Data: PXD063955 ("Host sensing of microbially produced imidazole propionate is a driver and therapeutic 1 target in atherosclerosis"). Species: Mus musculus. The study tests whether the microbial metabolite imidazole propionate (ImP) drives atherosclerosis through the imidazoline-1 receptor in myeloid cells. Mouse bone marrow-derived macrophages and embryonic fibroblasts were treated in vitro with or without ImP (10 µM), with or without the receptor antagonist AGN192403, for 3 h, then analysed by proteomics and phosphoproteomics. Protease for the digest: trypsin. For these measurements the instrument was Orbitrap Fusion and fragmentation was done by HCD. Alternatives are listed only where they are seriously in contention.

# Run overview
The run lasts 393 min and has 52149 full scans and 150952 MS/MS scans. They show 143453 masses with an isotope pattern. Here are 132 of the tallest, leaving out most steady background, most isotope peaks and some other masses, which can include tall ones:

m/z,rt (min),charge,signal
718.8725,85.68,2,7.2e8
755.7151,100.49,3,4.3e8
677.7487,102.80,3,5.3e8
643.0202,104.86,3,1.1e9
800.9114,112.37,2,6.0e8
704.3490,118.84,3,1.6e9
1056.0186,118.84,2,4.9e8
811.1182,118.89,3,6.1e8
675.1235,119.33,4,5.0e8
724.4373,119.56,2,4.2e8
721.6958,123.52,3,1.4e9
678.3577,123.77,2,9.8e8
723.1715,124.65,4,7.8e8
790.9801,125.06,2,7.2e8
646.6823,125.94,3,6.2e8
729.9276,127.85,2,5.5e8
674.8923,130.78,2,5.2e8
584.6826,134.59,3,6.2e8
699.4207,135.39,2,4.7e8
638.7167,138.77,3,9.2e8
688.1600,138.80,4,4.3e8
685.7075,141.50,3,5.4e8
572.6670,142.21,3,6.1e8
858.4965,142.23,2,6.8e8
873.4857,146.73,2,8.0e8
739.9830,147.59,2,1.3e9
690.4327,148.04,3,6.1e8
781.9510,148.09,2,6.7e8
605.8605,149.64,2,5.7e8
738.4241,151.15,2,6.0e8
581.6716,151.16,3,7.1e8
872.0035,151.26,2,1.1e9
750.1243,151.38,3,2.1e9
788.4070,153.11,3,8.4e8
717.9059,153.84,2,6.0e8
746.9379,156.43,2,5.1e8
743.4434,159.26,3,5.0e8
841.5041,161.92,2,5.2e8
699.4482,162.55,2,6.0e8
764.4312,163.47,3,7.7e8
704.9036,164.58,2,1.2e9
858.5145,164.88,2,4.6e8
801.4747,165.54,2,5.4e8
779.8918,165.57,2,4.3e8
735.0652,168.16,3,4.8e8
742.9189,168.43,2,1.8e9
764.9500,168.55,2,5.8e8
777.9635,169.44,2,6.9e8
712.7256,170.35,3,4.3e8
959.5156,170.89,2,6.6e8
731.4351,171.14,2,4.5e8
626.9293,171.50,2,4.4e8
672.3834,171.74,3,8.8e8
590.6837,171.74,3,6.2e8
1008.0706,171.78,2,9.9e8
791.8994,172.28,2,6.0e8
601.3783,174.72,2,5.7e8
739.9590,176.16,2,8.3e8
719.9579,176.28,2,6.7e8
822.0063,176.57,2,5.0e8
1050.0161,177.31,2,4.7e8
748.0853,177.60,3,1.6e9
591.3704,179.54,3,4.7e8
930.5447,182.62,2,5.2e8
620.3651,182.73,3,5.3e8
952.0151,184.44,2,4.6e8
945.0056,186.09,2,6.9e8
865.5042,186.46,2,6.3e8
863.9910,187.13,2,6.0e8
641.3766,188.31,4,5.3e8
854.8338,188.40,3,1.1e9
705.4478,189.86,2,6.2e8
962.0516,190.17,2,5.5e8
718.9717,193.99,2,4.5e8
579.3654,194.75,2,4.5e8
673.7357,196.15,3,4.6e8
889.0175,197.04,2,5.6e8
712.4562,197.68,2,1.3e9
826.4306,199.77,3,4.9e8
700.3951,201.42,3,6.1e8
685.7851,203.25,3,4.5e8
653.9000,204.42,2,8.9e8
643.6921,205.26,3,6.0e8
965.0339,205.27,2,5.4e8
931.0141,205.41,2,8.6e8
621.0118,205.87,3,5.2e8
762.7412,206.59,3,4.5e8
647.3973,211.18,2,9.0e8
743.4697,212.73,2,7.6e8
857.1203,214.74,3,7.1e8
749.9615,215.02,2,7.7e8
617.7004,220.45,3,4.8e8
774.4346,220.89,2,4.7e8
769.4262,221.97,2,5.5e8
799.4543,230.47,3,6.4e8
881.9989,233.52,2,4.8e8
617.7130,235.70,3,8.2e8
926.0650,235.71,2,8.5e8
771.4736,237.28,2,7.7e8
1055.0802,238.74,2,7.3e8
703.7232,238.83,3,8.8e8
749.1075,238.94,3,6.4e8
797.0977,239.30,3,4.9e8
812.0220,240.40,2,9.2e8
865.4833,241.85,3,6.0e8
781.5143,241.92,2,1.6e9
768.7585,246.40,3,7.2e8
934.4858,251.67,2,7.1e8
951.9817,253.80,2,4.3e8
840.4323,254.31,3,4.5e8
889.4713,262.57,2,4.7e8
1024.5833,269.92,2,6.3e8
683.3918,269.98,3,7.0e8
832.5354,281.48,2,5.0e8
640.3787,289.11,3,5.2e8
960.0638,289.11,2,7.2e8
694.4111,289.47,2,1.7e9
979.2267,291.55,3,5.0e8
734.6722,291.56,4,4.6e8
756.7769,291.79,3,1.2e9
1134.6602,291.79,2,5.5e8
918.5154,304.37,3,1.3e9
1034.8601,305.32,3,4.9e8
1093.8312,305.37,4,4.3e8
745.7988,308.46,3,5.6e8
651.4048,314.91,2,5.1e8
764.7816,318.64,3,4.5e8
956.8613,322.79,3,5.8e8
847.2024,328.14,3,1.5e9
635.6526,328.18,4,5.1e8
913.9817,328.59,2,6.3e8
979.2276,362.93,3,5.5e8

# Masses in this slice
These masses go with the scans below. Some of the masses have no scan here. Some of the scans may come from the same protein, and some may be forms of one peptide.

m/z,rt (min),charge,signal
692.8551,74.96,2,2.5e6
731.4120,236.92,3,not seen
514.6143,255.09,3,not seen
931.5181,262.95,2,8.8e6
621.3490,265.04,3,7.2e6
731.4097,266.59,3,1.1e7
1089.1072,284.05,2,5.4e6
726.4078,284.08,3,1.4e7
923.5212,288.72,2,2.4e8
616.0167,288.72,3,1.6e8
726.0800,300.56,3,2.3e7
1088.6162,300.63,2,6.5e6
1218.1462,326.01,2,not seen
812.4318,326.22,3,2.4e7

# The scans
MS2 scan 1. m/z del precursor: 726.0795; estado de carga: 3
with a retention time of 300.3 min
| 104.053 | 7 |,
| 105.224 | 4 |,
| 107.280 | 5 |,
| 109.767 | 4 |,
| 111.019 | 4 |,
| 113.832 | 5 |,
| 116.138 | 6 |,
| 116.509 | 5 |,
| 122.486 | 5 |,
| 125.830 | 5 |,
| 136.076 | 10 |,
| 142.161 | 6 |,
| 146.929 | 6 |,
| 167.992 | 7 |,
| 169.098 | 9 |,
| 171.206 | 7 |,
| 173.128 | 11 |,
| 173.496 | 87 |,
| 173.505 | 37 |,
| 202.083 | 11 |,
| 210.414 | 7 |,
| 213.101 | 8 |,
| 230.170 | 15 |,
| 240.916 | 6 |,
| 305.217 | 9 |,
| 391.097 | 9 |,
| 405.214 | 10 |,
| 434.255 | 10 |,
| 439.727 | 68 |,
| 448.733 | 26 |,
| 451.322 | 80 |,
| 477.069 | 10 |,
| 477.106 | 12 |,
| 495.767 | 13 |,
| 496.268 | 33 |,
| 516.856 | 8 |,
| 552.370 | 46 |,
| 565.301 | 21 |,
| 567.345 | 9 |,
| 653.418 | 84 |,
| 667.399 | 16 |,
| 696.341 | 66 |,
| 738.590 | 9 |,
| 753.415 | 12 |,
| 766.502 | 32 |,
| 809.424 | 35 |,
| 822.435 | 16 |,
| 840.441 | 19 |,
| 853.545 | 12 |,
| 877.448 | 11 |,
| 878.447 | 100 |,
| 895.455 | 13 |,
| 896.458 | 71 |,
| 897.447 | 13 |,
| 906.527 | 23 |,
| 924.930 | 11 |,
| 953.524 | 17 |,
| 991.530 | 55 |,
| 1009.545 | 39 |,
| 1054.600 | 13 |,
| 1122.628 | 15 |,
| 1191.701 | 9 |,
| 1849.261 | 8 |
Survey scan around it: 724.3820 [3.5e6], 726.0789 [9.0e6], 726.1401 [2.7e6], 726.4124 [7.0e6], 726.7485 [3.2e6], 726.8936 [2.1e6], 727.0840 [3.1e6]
Marked peaks: 451.322 -> y1 | 552.370 -> y2 | 653.418 -> y3 | 766.502 -> y4 | 434.255 -> b1 | 565.301 -> b2 | 696.341 -> b3 | 809.424 -> b4 | 896.458 -> b5 | 1009.545 -> b6 | 1122.628 -> b7 | 878.447 -> b5-H2O | 991.530 -> b6-H2O | 202.083 -> int(NS) | 104.053 -> imm. M | 305.217 -> cleaved tag
Proposed peptide: (+304.21)-EMMLSIINSSITTK(+304.21), 0.99
Source protein: T-complex protein 1 subunit gamma (Cct3, P80318)
Probably mixed in: (+304.21)-VYEGSILEADC(+57.02)DILIPAASEK(+304.21) [z=4] - 567.345 -> b2 | 667.399 -> y3 | 753.415 -> b4 | 840.441 -> b5 | 906.527 -> y6 | 953.524 -> b6

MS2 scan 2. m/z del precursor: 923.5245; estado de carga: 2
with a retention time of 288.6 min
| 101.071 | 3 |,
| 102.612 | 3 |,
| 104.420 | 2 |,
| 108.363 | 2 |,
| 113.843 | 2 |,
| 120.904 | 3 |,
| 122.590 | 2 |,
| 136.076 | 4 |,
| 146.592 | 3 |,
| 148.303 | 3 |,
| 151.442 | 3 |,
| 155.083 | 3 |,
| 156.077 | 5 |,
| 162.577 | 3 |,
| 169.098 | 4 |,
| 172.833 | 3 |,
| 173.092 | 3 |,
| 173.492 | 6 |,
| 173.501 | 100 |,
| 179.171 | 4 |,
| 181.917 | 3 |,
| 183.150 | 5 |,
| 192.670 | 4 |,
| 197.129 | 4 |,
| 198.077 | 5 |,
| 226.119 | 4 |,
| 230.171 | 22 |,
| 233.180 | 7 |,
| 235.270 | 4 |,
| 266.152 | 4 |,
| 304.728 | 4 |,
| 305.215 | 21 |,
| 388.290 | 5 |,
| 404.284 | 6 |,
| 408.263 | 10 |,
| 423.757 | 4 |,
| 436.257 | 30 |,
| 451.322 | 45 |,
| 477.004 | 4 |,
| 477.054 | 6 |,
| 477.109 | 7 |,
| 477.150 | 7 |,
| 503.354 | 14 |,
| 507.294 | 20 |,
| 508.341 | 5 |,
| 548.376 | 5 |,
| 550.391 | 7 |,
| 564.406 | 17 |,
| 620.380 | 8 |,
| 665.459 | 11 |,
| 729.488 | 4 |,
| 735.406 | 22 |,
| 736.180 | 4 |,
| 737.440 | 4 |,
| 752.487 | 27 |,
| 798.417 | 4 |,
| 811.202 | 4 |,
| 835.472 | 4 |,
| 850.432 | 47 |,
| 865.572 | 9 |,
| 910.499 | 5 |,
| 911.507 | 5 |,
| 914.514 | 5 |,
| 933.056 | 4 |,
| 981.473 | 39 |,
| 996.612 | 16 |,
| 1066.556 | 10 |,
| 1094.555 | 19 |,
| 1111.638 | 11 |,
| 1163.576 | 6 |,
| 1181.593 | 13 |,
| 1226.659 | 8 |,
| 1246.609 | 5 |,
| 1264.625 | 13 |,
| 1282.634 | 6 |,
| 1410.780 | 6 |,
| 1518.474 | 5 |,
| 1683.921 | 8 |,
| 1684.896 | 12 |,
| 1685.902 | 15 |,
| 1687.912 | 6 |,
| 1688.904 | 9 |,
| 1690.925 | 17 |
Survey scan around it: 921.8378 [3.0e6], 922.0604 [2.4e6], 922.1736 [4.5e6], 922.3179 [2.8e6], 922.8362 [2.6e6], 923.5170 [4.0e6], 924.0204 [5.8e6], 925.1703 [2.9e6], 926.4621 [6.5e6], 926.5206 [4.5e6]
Marked peaks: 451.322 -> y1 | 564.406 -> y2 | 665.459 -> y3 | 752.487 -> y4 | 865.572 -> y5 | 996.612 -> y6 | 1111.638 -> y7 | 1226.659 -> y8 | 1410.780 -> y10 | 436.257 -> b1 | 507.294 -> b2 | 620.380 -> b3 | 735.406 -> b4 | 850.432 -> b5 | 981.473 -> b6 | 1094.555 -> b7 | 1181.593 -> b8 | 1282.634 -> b9 | 1163.576 -> b8-H2O | 1264.625 -> b9-H2O | 408.263 -> a1 | 914.514 -> precursor-H2O²⁺ | 305.215 -> cleaved tag
Proposed peptide: (+304.21)-MALDDMISTLK(+304.21), 0.99
Source protein: T-complex protein 1 subunit gamma (Cct3, P80318)

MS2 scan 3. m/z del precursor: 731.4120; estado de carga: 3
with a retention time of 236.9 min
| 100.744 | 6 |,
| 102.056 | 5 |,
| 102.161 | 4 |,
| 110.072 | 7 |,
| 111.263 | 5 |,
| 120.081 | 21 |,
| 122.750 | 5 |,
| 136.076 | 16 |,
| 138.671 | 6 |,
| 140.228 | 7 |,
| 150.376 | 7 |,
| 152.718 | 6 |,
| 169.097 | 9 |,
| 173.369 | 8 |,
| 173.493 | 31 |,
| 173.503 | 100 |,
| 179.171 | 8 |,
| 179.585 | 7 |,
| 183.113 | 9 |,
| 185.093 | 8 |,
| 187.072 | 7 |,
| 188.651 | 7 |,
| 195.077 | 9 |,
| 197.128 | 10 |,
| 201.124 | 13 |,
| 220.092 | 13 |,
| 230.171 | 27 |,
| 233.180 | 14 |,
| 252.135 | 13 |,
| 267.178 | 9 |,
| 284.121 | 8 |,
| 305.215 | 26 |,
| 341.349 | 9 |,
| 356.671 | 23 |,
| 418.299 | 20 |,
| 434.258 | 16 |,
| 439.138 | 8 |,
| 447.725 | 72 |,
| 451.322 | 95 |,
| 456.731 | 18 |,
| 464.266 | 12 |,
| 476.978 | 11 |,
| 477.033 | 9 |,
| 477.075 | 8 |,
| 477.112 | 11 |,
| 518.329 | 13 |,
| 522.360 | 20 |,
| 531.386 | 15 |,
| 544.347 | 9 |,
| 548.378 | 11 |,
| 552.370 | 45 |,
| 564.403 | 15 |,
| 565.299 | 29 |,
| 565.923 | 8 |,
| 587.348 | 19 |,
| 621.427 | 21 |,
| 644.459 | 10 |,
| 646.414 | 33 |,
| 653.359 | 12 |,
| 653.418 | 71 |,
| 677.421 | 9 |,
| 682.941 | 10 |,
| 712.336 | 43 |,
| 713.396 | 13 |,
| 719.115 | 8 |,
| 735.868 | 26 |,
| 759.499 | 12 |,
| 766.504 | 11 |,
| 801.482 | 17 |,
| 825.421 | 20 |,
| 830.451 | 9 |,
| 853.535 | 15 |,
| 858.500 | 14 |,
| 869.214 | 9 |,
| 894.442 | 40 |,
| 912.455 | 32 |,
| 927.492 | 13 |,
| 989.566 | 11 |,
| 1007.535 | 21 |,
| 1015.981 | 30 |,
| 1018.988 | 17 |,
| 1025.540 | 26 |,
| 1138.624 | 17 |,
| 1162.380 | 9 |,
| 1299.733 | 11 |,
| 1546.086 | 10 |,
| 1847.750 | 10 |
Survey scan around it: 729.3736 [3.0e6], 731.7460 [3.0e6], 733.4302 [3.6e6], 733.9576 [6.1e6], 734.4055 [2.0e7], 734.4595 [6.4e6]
Relative to scan 1, this peptide measures about 16.00 Da heavier. Shared peaks include scan 1's b1, b2, y1, y2, y3 and y4. Shifted by that mass: that scan's b3 to 712.336, b4 to 825.421, b5 to 912.455, b6 to 1025.540, b7 to 1138.624.
Marked peaks: 451.322 -> y1 | 552.370 -> y2 | 653.418 -> y3 | 766.504 -> y4 | 853.535 -> y5 | 434.258 -> b1 | 565.299 -> b2 | 712.336 -> b3 | 825.421 -> b4 | 912.455 -> b5 | 1025.540 -> b6 | 1138.624 -> b7 | 894.442 -> b5-H2O | 1007.535 -> b6-H2O | 102.056 -> imm. E | 305.215 -> cleaved tag
Proposed peptide: (+304.21)-EMM(+15.99)LSIINSSITTK(+304.21), 0.98
Source protein: T-complex protein 1 subunit gamma (Cct3, P80318)

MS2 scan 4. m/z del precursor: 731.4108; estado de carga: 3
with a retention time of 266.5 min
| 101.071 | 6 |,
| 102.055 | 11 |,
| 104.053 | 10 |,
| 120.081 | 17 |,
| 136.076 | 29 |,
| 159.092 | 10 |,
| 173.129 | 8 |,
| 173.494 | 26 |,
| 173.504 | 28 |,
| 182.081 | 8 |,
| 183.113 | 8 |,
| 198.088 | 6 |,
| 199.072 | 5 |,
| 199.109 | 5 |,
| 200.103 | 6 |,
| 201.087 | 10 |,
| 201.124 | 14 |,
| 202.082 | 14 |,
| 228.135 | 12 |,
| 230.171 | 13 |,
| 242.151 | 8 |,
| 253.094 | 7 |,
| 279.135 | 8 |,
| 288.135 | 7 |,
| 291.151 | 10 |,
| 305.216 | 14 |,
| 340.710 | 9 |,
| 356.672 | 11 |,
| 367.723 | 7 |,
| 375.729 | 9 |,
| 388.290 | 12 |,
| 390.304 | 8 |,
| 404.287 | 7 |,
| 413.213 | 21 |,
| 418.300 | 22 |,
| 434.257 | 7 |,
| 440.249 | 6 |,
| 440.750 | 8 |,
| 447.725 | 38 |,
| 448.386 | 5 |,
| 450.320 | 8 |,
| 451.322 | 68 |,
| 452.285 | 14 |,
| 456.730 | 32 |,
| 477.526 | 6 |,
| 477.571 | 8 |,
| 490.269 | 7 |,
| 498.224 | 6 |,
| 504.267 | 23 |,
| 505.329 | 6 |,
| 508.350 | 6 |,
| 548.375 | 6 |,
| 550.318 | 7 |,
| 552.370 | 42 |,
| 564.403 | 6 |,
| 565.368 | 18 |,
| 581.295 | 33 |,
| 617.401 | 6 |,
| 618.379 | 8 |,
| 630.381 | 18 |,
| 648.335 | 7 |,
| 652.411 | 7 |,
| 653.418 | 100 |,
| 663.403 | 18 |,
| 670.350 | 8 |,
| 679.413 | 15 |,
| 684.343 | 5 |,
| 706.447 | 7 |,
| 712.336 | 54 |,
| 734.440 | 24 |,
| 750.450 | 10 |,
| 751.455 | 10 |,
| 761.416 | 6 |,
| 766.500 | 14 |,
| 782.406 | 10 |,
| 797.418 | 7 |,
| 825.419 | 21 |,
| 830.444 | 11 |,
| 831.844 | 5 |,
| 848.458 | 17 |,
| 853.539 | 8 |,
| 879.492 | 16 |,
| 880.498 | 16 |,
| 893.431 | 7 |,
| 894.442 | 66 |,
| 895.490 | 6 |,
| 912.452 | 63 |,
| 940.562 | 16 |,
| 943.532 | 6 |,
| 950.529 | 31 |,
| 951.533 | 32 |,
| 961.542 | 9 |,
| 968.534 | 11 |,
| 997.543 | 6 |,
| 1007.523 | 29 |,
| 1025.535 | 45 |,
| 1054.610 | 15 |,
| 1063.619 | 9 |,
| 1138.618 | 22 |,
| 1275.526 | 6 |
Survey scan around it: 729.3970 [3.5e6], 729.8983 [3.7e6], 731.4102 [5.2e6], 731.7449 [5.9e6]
The same precursor as scan 3, but 30 min later. A modification may sit on another residue here, which would move the fragments between the two sites. Shared peaks include scan 3's b5, b6, b7, y1, y2, y3, y4 and y5.
Marked peaks: 451.322 -> y1 | 552.370 -> y2 | 653.418 -> y3 | 766.500 -> y4 | 853.539 -> y5 | 940.562 -> y6 | 1054.610 -> y7 | 434.257 -> b1 | 581.295 -> b2 | 712.336 -> b3 | 825.419 -> b4 | 912.452 -> b5 | 1025.535 -> b6 | 1138.618 -> b7 | 648.335 -> b3-CH4SO | 848.458 -> b5-CH4SO | 894.442 -> b5-H2O | 961.542 -> b6-CH4SO | 1007.523 -> b6-H2O | 684.343 -> a3 | 997.543 -> a6 | 102.055 -> imm. E | 104.053 -> imm. M | 305.216 -> cleaved tag
Proposed peptide: (+304.21)-EM(+15.99)MLSIINSSITTK(+304.21), 0.98
Source protein: T-complex protein 1 subunit gamma (Cct3, P80318)

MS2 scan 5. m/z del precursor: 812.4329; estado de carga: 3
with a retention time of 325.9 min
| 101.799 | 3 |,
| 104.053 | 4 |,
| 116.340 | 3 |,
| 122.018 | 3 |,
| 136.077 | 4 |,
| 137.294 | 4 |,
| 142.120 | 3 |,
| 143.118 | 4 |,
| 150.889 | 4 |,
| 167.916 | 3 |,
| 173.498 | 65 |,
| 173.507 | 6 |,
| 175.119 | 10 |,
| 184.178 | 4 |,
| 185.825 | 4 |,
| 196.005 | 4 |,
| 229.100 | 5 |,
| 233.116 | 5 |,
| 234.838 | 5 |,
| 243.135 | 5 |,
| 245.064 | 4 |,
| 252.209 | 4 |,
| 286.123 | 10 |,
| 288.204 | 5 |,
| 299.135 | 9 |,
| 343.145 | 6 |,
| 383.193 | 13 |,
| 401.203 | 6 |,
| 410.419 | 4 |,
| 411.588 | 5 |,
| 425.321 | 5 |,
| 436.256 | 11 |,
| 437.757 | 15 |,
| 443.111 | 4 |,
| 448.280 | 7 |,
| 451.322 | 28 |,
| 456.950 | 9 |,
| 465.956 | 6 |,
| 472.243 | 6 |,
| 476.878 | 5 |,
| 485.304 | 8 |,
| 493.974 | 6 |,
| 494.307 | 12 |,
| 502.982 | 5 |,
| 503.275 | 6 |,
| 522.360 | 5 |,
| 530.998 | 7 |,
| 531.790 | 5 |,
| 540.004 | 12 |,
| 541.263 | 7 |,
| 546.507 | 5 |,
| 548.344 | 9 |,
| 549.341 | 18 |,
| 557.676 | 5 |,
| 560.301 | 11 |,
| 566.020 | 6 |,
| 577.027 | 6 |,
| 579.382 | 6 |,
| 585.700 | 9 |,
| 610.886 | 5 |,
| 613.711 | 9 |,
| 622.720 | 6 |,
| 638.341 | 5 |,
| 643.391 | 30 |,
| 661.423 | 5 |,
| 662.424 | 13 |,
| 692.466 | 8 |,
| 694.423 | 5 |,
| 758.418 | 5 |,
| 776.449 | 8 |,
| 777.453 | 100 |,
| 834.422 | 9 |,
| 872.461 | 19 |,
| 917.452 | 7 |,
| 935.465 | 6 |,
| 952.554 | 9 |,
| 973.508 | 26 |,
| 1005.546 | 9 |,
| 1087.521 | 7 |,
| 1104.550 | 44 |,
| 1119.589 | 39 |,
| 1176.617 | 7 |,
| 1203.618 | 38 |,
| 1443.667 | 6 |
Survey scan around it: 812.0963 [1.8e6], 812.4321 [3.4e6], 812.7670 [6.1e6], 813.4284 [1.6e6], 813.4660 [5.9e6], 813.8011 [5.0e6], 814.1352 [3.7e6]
Marked peaks: 175.119 -> y1 | 288.204 -> y2 | 643.391 -> y6 | 758.418 -> y7 | 872.461 -> y8 | 973.508 -> y9 | 1104.550 -> y10 | 1203.618 -> y11 | 436.256 -> b1 | 549.341 -> b2 | 662.424 -> b3 | 777.453 -> b4 | 1005.546 -> b6 | 1119.589 -> b8 | 1087.521 -> y10-NH3 | 935.465 -> y18-NH3²⁺ | 229.100 -> int(PM) | 286.123 -> int(PMG) | 343.145 -> int(PMGG) | 104.053 -> imm. M
Proposed peptide: (+304.21)-MLLDPMGGIVMTNDGNAILR, 0.99
Source protein: T-complex protein 1 subunit gamma (Cct3, P80318)

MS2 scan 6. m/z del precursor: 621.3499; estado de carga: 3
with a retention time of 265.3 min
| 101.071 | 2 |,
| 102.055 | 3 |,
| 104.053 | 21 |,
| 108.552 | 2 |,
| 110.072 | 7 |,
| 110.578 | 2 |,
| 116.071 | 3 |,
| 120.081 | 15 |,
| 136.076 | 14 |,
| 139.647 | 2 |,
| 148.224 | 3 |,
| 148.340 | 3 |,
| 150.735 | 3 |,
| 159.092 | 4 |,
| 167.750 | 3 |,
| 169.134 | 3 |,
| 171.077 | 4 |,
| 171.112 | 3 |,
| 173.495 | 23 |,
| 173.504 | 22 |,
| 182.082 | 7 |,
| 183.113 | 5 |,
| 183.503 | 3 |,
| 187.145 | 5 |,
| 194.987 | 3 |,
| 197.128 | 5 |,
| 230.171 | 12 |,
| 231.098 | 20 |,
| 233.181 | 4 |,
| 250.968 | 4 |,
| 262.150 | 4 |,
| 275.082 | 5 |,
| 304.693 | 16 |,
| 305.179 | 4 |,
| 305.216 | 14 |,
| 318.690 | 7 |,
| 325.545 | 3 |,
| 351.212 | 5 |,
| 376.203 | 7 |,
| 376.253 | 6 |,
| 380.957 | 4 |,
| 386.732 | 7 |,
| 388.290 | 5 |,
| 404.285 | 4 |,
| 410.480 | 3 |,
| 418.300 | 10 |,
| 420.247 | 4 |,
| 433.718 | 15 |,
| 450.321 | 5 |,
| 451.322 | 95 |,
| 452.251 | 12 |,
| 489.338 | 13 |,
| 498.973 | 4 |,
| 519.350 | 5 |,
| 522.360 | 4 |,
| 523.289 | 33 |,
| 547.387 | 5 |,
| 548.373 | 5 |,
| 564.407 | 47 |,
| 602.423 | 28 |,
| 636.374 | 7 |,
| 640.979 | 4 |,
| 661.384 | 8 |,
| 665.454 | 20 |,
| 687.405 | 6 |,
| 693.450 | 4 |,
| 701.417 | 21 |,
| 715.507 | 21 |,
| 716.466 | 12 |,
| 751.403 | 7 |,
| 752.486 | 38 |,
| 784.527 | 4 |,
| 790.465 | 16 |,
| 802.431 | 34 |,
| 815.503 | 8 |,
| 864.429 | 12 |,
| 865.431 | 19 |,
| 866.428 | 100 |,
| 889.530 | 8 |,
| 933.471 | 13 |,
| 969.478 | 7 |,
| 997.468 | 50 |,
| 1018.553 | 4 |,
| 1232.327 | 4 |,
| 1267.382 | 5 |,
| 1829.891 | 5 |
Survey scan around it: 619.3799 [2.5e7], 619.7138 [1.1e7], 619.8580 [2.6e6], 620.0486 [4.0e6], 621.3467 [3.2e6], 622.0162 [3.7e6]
Relative to scan 2, this peptide measures about 15.99 Da heavier. The peaks in common include scan 2's y1, y2, y3 and y4. Moved by the same mass: that scan's b1 to 452.251, b2 to 523.289, b3 to 636.374, b4 to 751.403, b5 to 866.428.
Marked peaks: 451.322 -> y1 | 564.407 -> y2 | 665.454 -> y3 | 752.486 -> y4 | 452.251 -> b1 | 523.289 -> b2 | 636.374 -> b3 | 751.403 -> b4 | 866.428 -> b5 | 997.468 -> b6 | 687.405 -> b4-CH4SO | 802.431 -> b5-CH4SO | 933.471 -> b6-CH4SO | 969.478 -> a6 | 104.053 -> imm. M | 305.216 -> cleaved tag
Proposed peptide: (+304.21)-M(+15.99)ALDDMISTLK(+304.21), 0.99
Source protein: T-complex protein 1 subunit gamma (Cct3, P80318)

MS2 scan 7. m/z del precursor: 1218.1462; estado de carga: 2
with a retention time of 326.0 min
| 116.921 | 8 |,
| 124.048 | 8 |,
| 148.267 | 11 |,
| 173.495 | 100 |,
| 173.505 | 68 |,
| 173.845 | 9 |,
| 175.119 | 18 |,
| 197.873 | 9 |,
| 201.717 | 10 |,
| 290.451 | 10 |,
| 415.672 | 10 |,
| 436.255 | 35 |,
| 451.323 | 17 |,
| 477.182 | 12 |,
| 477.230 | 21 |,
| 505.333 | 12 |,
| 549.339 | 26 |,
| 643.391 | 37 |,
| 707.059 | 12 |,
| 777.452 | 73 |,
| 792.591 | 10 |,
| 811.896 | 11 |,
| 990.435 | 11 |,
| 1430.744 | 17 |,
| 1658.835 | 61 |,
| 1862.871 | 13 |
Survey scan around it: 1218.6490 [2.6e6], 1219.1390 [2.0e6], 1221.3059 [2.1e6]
Same neutral mass as scan 5, at another charge and at about the same time. Recurring here: scan 5's b1, b2, b4, y1 and y6.
Marked peaks: 175.119 -> y1 | 643.391 -> y6 | 1430.744 -> y14 | 1658.835 -> y16 | 436.255 -> b1 | 549.339 -> b2 | 777.452 -> b4
Proposed peptide: (+304.21)-MLLDPMGGIVMTNDGNAILR, 0.90
Source protein: T-complex protein 1 subunit gamma (Cct3, P80318)

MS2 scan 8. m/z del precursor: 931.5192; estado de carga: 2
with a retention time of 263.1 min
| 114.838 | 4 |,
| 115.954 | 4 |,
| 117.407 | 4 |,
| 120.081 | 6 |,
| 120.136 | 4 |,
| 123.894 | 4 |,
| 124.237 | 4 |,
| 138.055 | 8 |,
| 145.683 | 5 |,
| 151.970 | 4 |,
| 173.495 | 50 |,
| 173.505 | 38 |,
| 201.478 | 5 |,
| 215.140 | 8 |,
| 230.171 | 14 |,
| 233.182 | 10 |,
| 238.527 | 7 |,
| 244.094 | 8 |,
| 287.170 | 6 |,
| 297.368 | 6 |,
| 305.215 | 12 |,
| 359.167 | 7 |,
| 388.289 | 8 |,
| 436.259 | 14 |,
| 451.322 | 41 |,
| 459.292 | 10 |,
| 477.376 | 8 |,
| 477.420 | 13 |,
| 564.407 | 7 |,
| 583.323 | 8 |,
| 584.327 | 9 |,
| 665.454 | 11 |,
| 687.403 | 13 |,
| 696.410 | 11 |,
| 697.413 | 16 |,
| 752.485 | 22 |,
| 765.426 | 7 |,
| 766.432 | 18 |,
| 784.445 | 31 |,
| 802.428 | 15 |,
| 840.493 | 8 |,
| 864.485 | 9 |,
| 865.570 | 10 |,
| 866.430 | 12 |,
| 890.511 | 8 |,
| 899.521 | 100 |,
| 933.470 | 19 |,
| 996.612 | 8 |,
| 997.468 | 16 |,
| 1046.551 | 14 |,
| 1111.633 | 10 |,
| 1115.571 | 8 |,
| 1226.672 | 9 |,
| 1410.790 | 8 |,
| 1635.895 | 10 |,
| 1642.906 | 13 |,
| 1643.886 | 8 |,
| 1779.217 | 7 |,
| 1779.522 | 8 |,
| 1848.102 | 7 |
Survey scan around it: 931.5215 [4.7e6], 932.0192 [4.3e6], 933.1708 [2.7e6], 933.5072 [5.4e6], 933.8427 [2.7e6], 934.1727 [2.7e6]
Same neutral mass as scan 6, at another charge, but 2 min earlier. Shared peaks include scan 6's b5, b6, y1, y2, y3 and y4.
Marked peaks: 451.322 -> y1 | 564.407 -> y2 | 665.454 -> y3 | 752.485 -> y4 | 865.570 -> y5 | 996.612 -> y6 | 1111.633 -> y7 | 1226.672 -> y8 | 1410.790 -> y10 | 866.430 -> b5 | 997.468 -> b6 | 459.292 -> b2-CH4SO | 687.403 -> b4-CH4SO | 802.428 -> b5-CH4SO | 933.470 -> b6-CH4SO | 1046.551 -> b7-CH4SO | 899.521 -> precursor-CH4SO²⁺ | 305.215 -> cleaved tag
Proposed peptide: (+304.21)-M(+15.99)ALDDMISTLK(+304.21), 0.99
Source protein: T-complex protein 1 subunit gamma (Cct3, P80318)

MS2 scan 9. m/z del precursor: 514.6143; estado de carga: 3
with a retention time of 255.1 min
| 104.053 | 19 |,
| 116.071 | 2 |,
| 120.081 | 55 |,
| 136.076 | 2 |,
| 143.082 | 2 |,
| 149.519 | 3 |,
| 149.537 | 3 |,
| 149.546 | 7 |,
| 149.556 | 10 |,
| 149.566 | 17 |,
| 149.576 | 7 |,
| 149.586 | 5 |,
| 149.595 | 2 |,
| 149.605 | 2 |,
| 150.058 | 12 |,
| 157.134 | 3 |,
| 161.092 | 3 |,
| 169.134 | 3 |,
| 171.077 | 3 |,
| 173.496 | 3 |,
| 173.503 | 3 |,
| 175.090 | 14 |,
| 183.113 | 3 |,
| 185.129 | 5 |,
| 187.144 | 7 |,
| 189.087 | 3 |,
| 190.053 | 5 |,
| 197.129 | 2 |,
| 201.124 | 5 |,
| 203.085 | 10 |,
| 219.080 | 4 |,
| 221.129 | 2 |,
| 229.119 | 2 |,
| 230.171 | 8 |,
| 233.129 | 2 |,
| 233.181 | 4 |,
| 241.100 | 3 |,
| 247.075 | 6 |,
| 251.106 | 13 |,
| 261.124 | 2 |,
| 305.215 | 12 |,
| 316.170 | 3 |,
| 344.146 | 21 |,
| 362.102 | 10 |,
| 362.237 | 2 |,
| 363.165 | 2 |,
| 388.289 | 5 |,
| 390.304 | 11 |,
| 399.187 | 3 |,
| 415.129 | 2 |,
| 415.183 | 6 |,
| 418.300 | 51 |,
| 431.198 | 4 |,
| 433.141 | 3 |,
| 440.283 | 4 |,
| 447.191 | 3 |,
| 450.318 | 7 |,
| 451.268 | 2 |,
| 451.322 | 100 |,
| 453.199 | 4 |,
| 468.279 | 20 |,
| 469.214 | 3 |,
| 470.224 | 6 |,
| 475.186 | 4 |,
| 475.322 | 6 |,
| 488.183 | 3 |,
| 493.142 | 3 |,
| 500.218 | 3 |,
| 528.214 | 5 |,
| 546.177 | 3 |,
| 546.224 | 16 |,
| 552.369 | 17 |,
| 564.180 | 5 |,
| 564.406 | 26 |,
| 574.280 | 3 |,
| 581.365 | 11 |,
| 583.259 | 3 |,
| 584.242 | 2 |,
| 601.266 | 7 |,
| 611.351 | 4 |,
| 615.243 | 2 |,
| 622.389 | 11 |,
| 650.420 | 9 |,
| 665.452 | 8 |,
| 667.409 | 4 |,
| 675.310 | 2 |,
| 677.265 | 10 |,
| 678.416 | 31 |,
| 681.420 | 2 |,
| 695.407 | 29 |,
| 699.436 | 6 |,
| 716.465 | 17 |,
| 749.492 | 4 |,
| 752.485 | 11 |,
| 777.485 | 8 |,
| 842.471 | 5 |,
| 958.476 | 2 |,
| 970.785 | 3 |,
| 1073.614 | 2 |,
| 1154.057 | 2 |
Against scan 2, this peptide measures about 304.21 Da lighter. Shared peaks include that scan's y1, y2, y3 and y4. Shifted by that mass: that scan's b2 to 203.085, b3 to 316.170, b4 to 431.198, b5 to 546.224, b6 to 677.265.
Marked peaks: 451.322 -> y1 | 564.406 -> y2 | 665.452 -> y3 | 752.485 -> y4 | 203.085 -> b2 | 316.170 -> b3 | 431.198 -> b4 | 546.224 -> b5 | 677.265 -> b6 | 528.214 -> b5-H2O | 175.090 -> a2 | 344.146 -> int(LDD) | 362.102 -> int(DDM) | 415.183 -> int(ALDD) | 447.191 -> int(DMIS) | 475.186 -> int(LDDM) | 104.053 -> imm. M | 305.215 -> cleaved tag
Proposed peptide: MALDDMISTLK(+304.21), 0.99
Source protein: T-complex protein 1 subunit gamma (Cct3, P80318)

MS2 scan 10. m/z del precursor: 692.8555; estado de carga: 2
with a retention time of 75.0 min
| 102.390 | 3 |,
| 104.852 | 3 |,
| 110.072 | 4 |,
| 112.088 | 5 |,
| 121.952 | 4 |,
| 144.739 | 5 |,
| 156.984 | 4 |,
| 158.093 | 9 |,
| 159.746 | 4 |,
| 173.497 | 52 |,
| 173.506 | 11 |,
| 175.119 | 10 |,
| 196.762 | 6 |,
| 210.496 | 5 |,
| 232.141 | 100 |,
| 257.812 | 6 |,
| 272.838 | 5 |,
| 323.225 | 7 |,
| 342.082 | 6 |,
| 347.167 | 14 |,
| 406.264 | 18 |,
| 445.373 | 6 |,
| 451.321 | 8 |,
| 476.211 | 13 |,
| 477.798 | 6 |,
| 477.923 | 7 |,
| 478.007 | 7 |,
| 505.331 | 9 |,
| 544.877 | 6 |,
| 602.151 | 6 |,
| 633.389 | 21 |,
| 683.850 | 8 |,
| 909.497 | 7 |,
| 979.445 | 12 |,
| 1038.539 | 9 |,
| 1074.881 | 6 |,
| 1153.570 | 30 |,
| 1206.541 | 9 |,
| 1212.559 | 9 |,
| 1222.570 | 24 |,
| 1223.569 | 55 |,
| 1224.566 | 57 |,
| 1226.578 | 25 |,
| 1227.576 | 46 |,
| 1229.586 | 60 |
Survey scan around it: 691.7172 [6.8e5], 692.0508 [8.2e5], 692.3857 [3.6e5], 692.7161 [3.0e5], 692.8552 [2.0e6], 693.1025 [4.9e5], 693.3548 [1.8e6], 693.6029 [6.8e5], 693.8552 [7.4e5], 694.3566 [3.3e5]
Marked peaks: 175.119 -> y1 | 232.141 -> y2 | 347.167 -> y3 | 476.211 -> y4 | 979.445 -> y8 | 406.264 -> b1 | 505.331 -> b2 | 633.389 -> b3 | 909.497 -> b5 | 1038.539 -> b6 | 1153.570 -> b7 | 158.093 -> y1-NH3 | 683.850 -> precursor-H2O²⁺ | 112.088 -> imm. R-NH3
Proposed peptide: (+304.21)-TVQFEEN(+0.98)GR, 0.99
Source protein: T-complex protein 1 subunit gamma (Cct3, P80318)

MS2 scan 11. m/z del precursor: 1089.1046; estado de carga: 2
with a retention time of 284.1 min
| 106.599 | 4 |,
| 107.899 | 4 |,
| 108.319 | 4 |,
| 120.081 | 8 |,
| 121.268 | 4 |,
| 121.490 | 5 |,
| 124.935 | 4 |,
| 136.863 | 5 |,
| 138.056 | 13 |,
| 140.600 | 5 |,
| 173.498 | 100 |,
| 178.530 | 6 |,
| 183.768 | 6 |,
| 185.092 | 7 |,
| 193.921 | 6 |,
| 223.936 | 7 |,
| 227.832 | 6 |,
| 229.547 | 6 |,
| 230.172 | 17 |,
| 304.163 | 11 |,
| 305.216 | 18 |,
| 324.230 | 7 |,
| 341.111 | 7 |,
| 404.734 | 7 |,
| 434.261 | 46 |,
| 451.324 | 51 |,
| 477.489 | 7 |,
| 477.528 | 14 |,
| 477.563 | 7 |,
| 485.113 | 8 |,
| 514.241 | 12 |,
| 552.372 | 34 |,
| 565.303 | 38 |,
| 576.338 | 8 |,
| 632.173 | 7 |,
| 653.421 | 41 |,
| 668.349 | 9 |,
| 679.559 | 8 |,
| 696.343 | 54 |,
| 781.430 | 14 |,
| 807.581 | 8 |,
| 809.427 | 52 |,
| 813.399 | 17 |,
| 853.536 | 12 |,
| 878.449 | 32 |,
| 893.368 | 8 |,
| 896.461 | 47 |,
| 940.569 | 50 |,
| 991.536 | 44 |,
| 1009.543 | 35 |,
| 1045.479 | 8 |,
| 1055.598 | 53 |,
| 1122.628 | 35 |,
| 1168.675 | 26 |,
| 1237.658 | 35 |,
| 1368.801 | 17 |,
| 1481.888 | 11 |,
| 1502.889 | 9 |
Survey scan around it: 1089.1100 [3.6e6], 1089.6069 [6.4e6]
Compared with scan 1, this peptide measures about 0.98 Da heavier. Shared peaks include that scan's b3, b4, b5, b6, b7, y1, y2 and y3.
Marked peaks: 451.324 -> y1 | 552.372 -> y2 | 653.421 -> y3 | 853.536 -> y5 | 940.569 -> y6 | 1055.598 -> y7 | 1168.675 -> y8 | 1368.801 -> y10 | 1481.888 -> y11 | 434.261 -> b1 | 565.303 -> b2 | 696.343 -> b3 | 809.427 -> b4 | 896.461 -> b5 | 1009.543 -> b6 | 1122.628 -> b7 | 1237.658 -> b8 | 576.338 -> y8-NH3²⁺ | 878.449 -> b5-H2O | 991.536 -> b6-H2O | 668.349 -> a3 | 781.430 -> a4 | 305.216 -> cleaved tag
Proposed peptide: (+304.21)-EMMLSIIN(+0.98)SSITTK(+304.21), 0.99
Source protein: T-complex protein 1 subunit gamma (Cct3, P80318)

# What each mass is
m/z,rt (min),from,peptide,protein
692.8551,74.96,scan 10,(+304.21)-TVQFEEN(+0.98)GR,Cct3
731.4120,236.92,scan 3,(+304.21)-EMM(+15.99)LSIINSSITTK(+304.21),Cct3
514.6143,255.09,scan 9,MALDDMISTLK(+304.21),Cct3
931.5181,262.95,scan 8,(+304.21)-M(+15.99)ALDDMISTLK(+304.21),Cct3
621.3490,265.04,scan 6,(+304.21)-M(+15.99)ALDDMISTLK(+304.21),Cct3
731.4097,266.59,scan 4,(+304.21)-EM(+15.99)MLSIINSSITTK(+304.21),Cct3
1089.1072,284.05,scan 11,(+304.21)-EMMLSIIN(+0.98)SSITTK(+304.21),Cct3
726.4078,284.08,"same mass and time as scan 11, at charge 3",(+304.21)-EMMLSIIN(+0.98)SSITTK(+304.21),Cct3
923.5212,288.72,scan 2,(+304.21)-MALDDMISTLK(+304.21),Cct3
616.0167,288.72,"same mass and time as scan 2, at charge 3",(+304.21)-MALDDMISTLK(+304.21),Cct3
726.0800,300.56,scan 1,(+304.21)-EMMLSIINSSITTK(+304.21),Cct3
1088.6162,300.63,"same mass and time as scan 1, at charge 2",(+304.21)-EMMLSIINSSITTK(+304.21),Cct3
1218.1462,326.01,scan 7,(+304.21)-MLLDPMGGIVMTNDGNAILR,Cct3
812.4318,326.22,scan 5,(+304.21)-MLLDPMGGIVMTNDGNAILR,Cct3

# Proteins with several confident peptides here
- Scans 1, 2, 3, 4, 5, 6, 7, 8, 9, 10 and 11: 4 peptides of T-complex protein 1 subunit gamma (Cct3, P80318). These scans cover residues 49-68, 128-138, 150-163 and 182-190 of its 545 residues.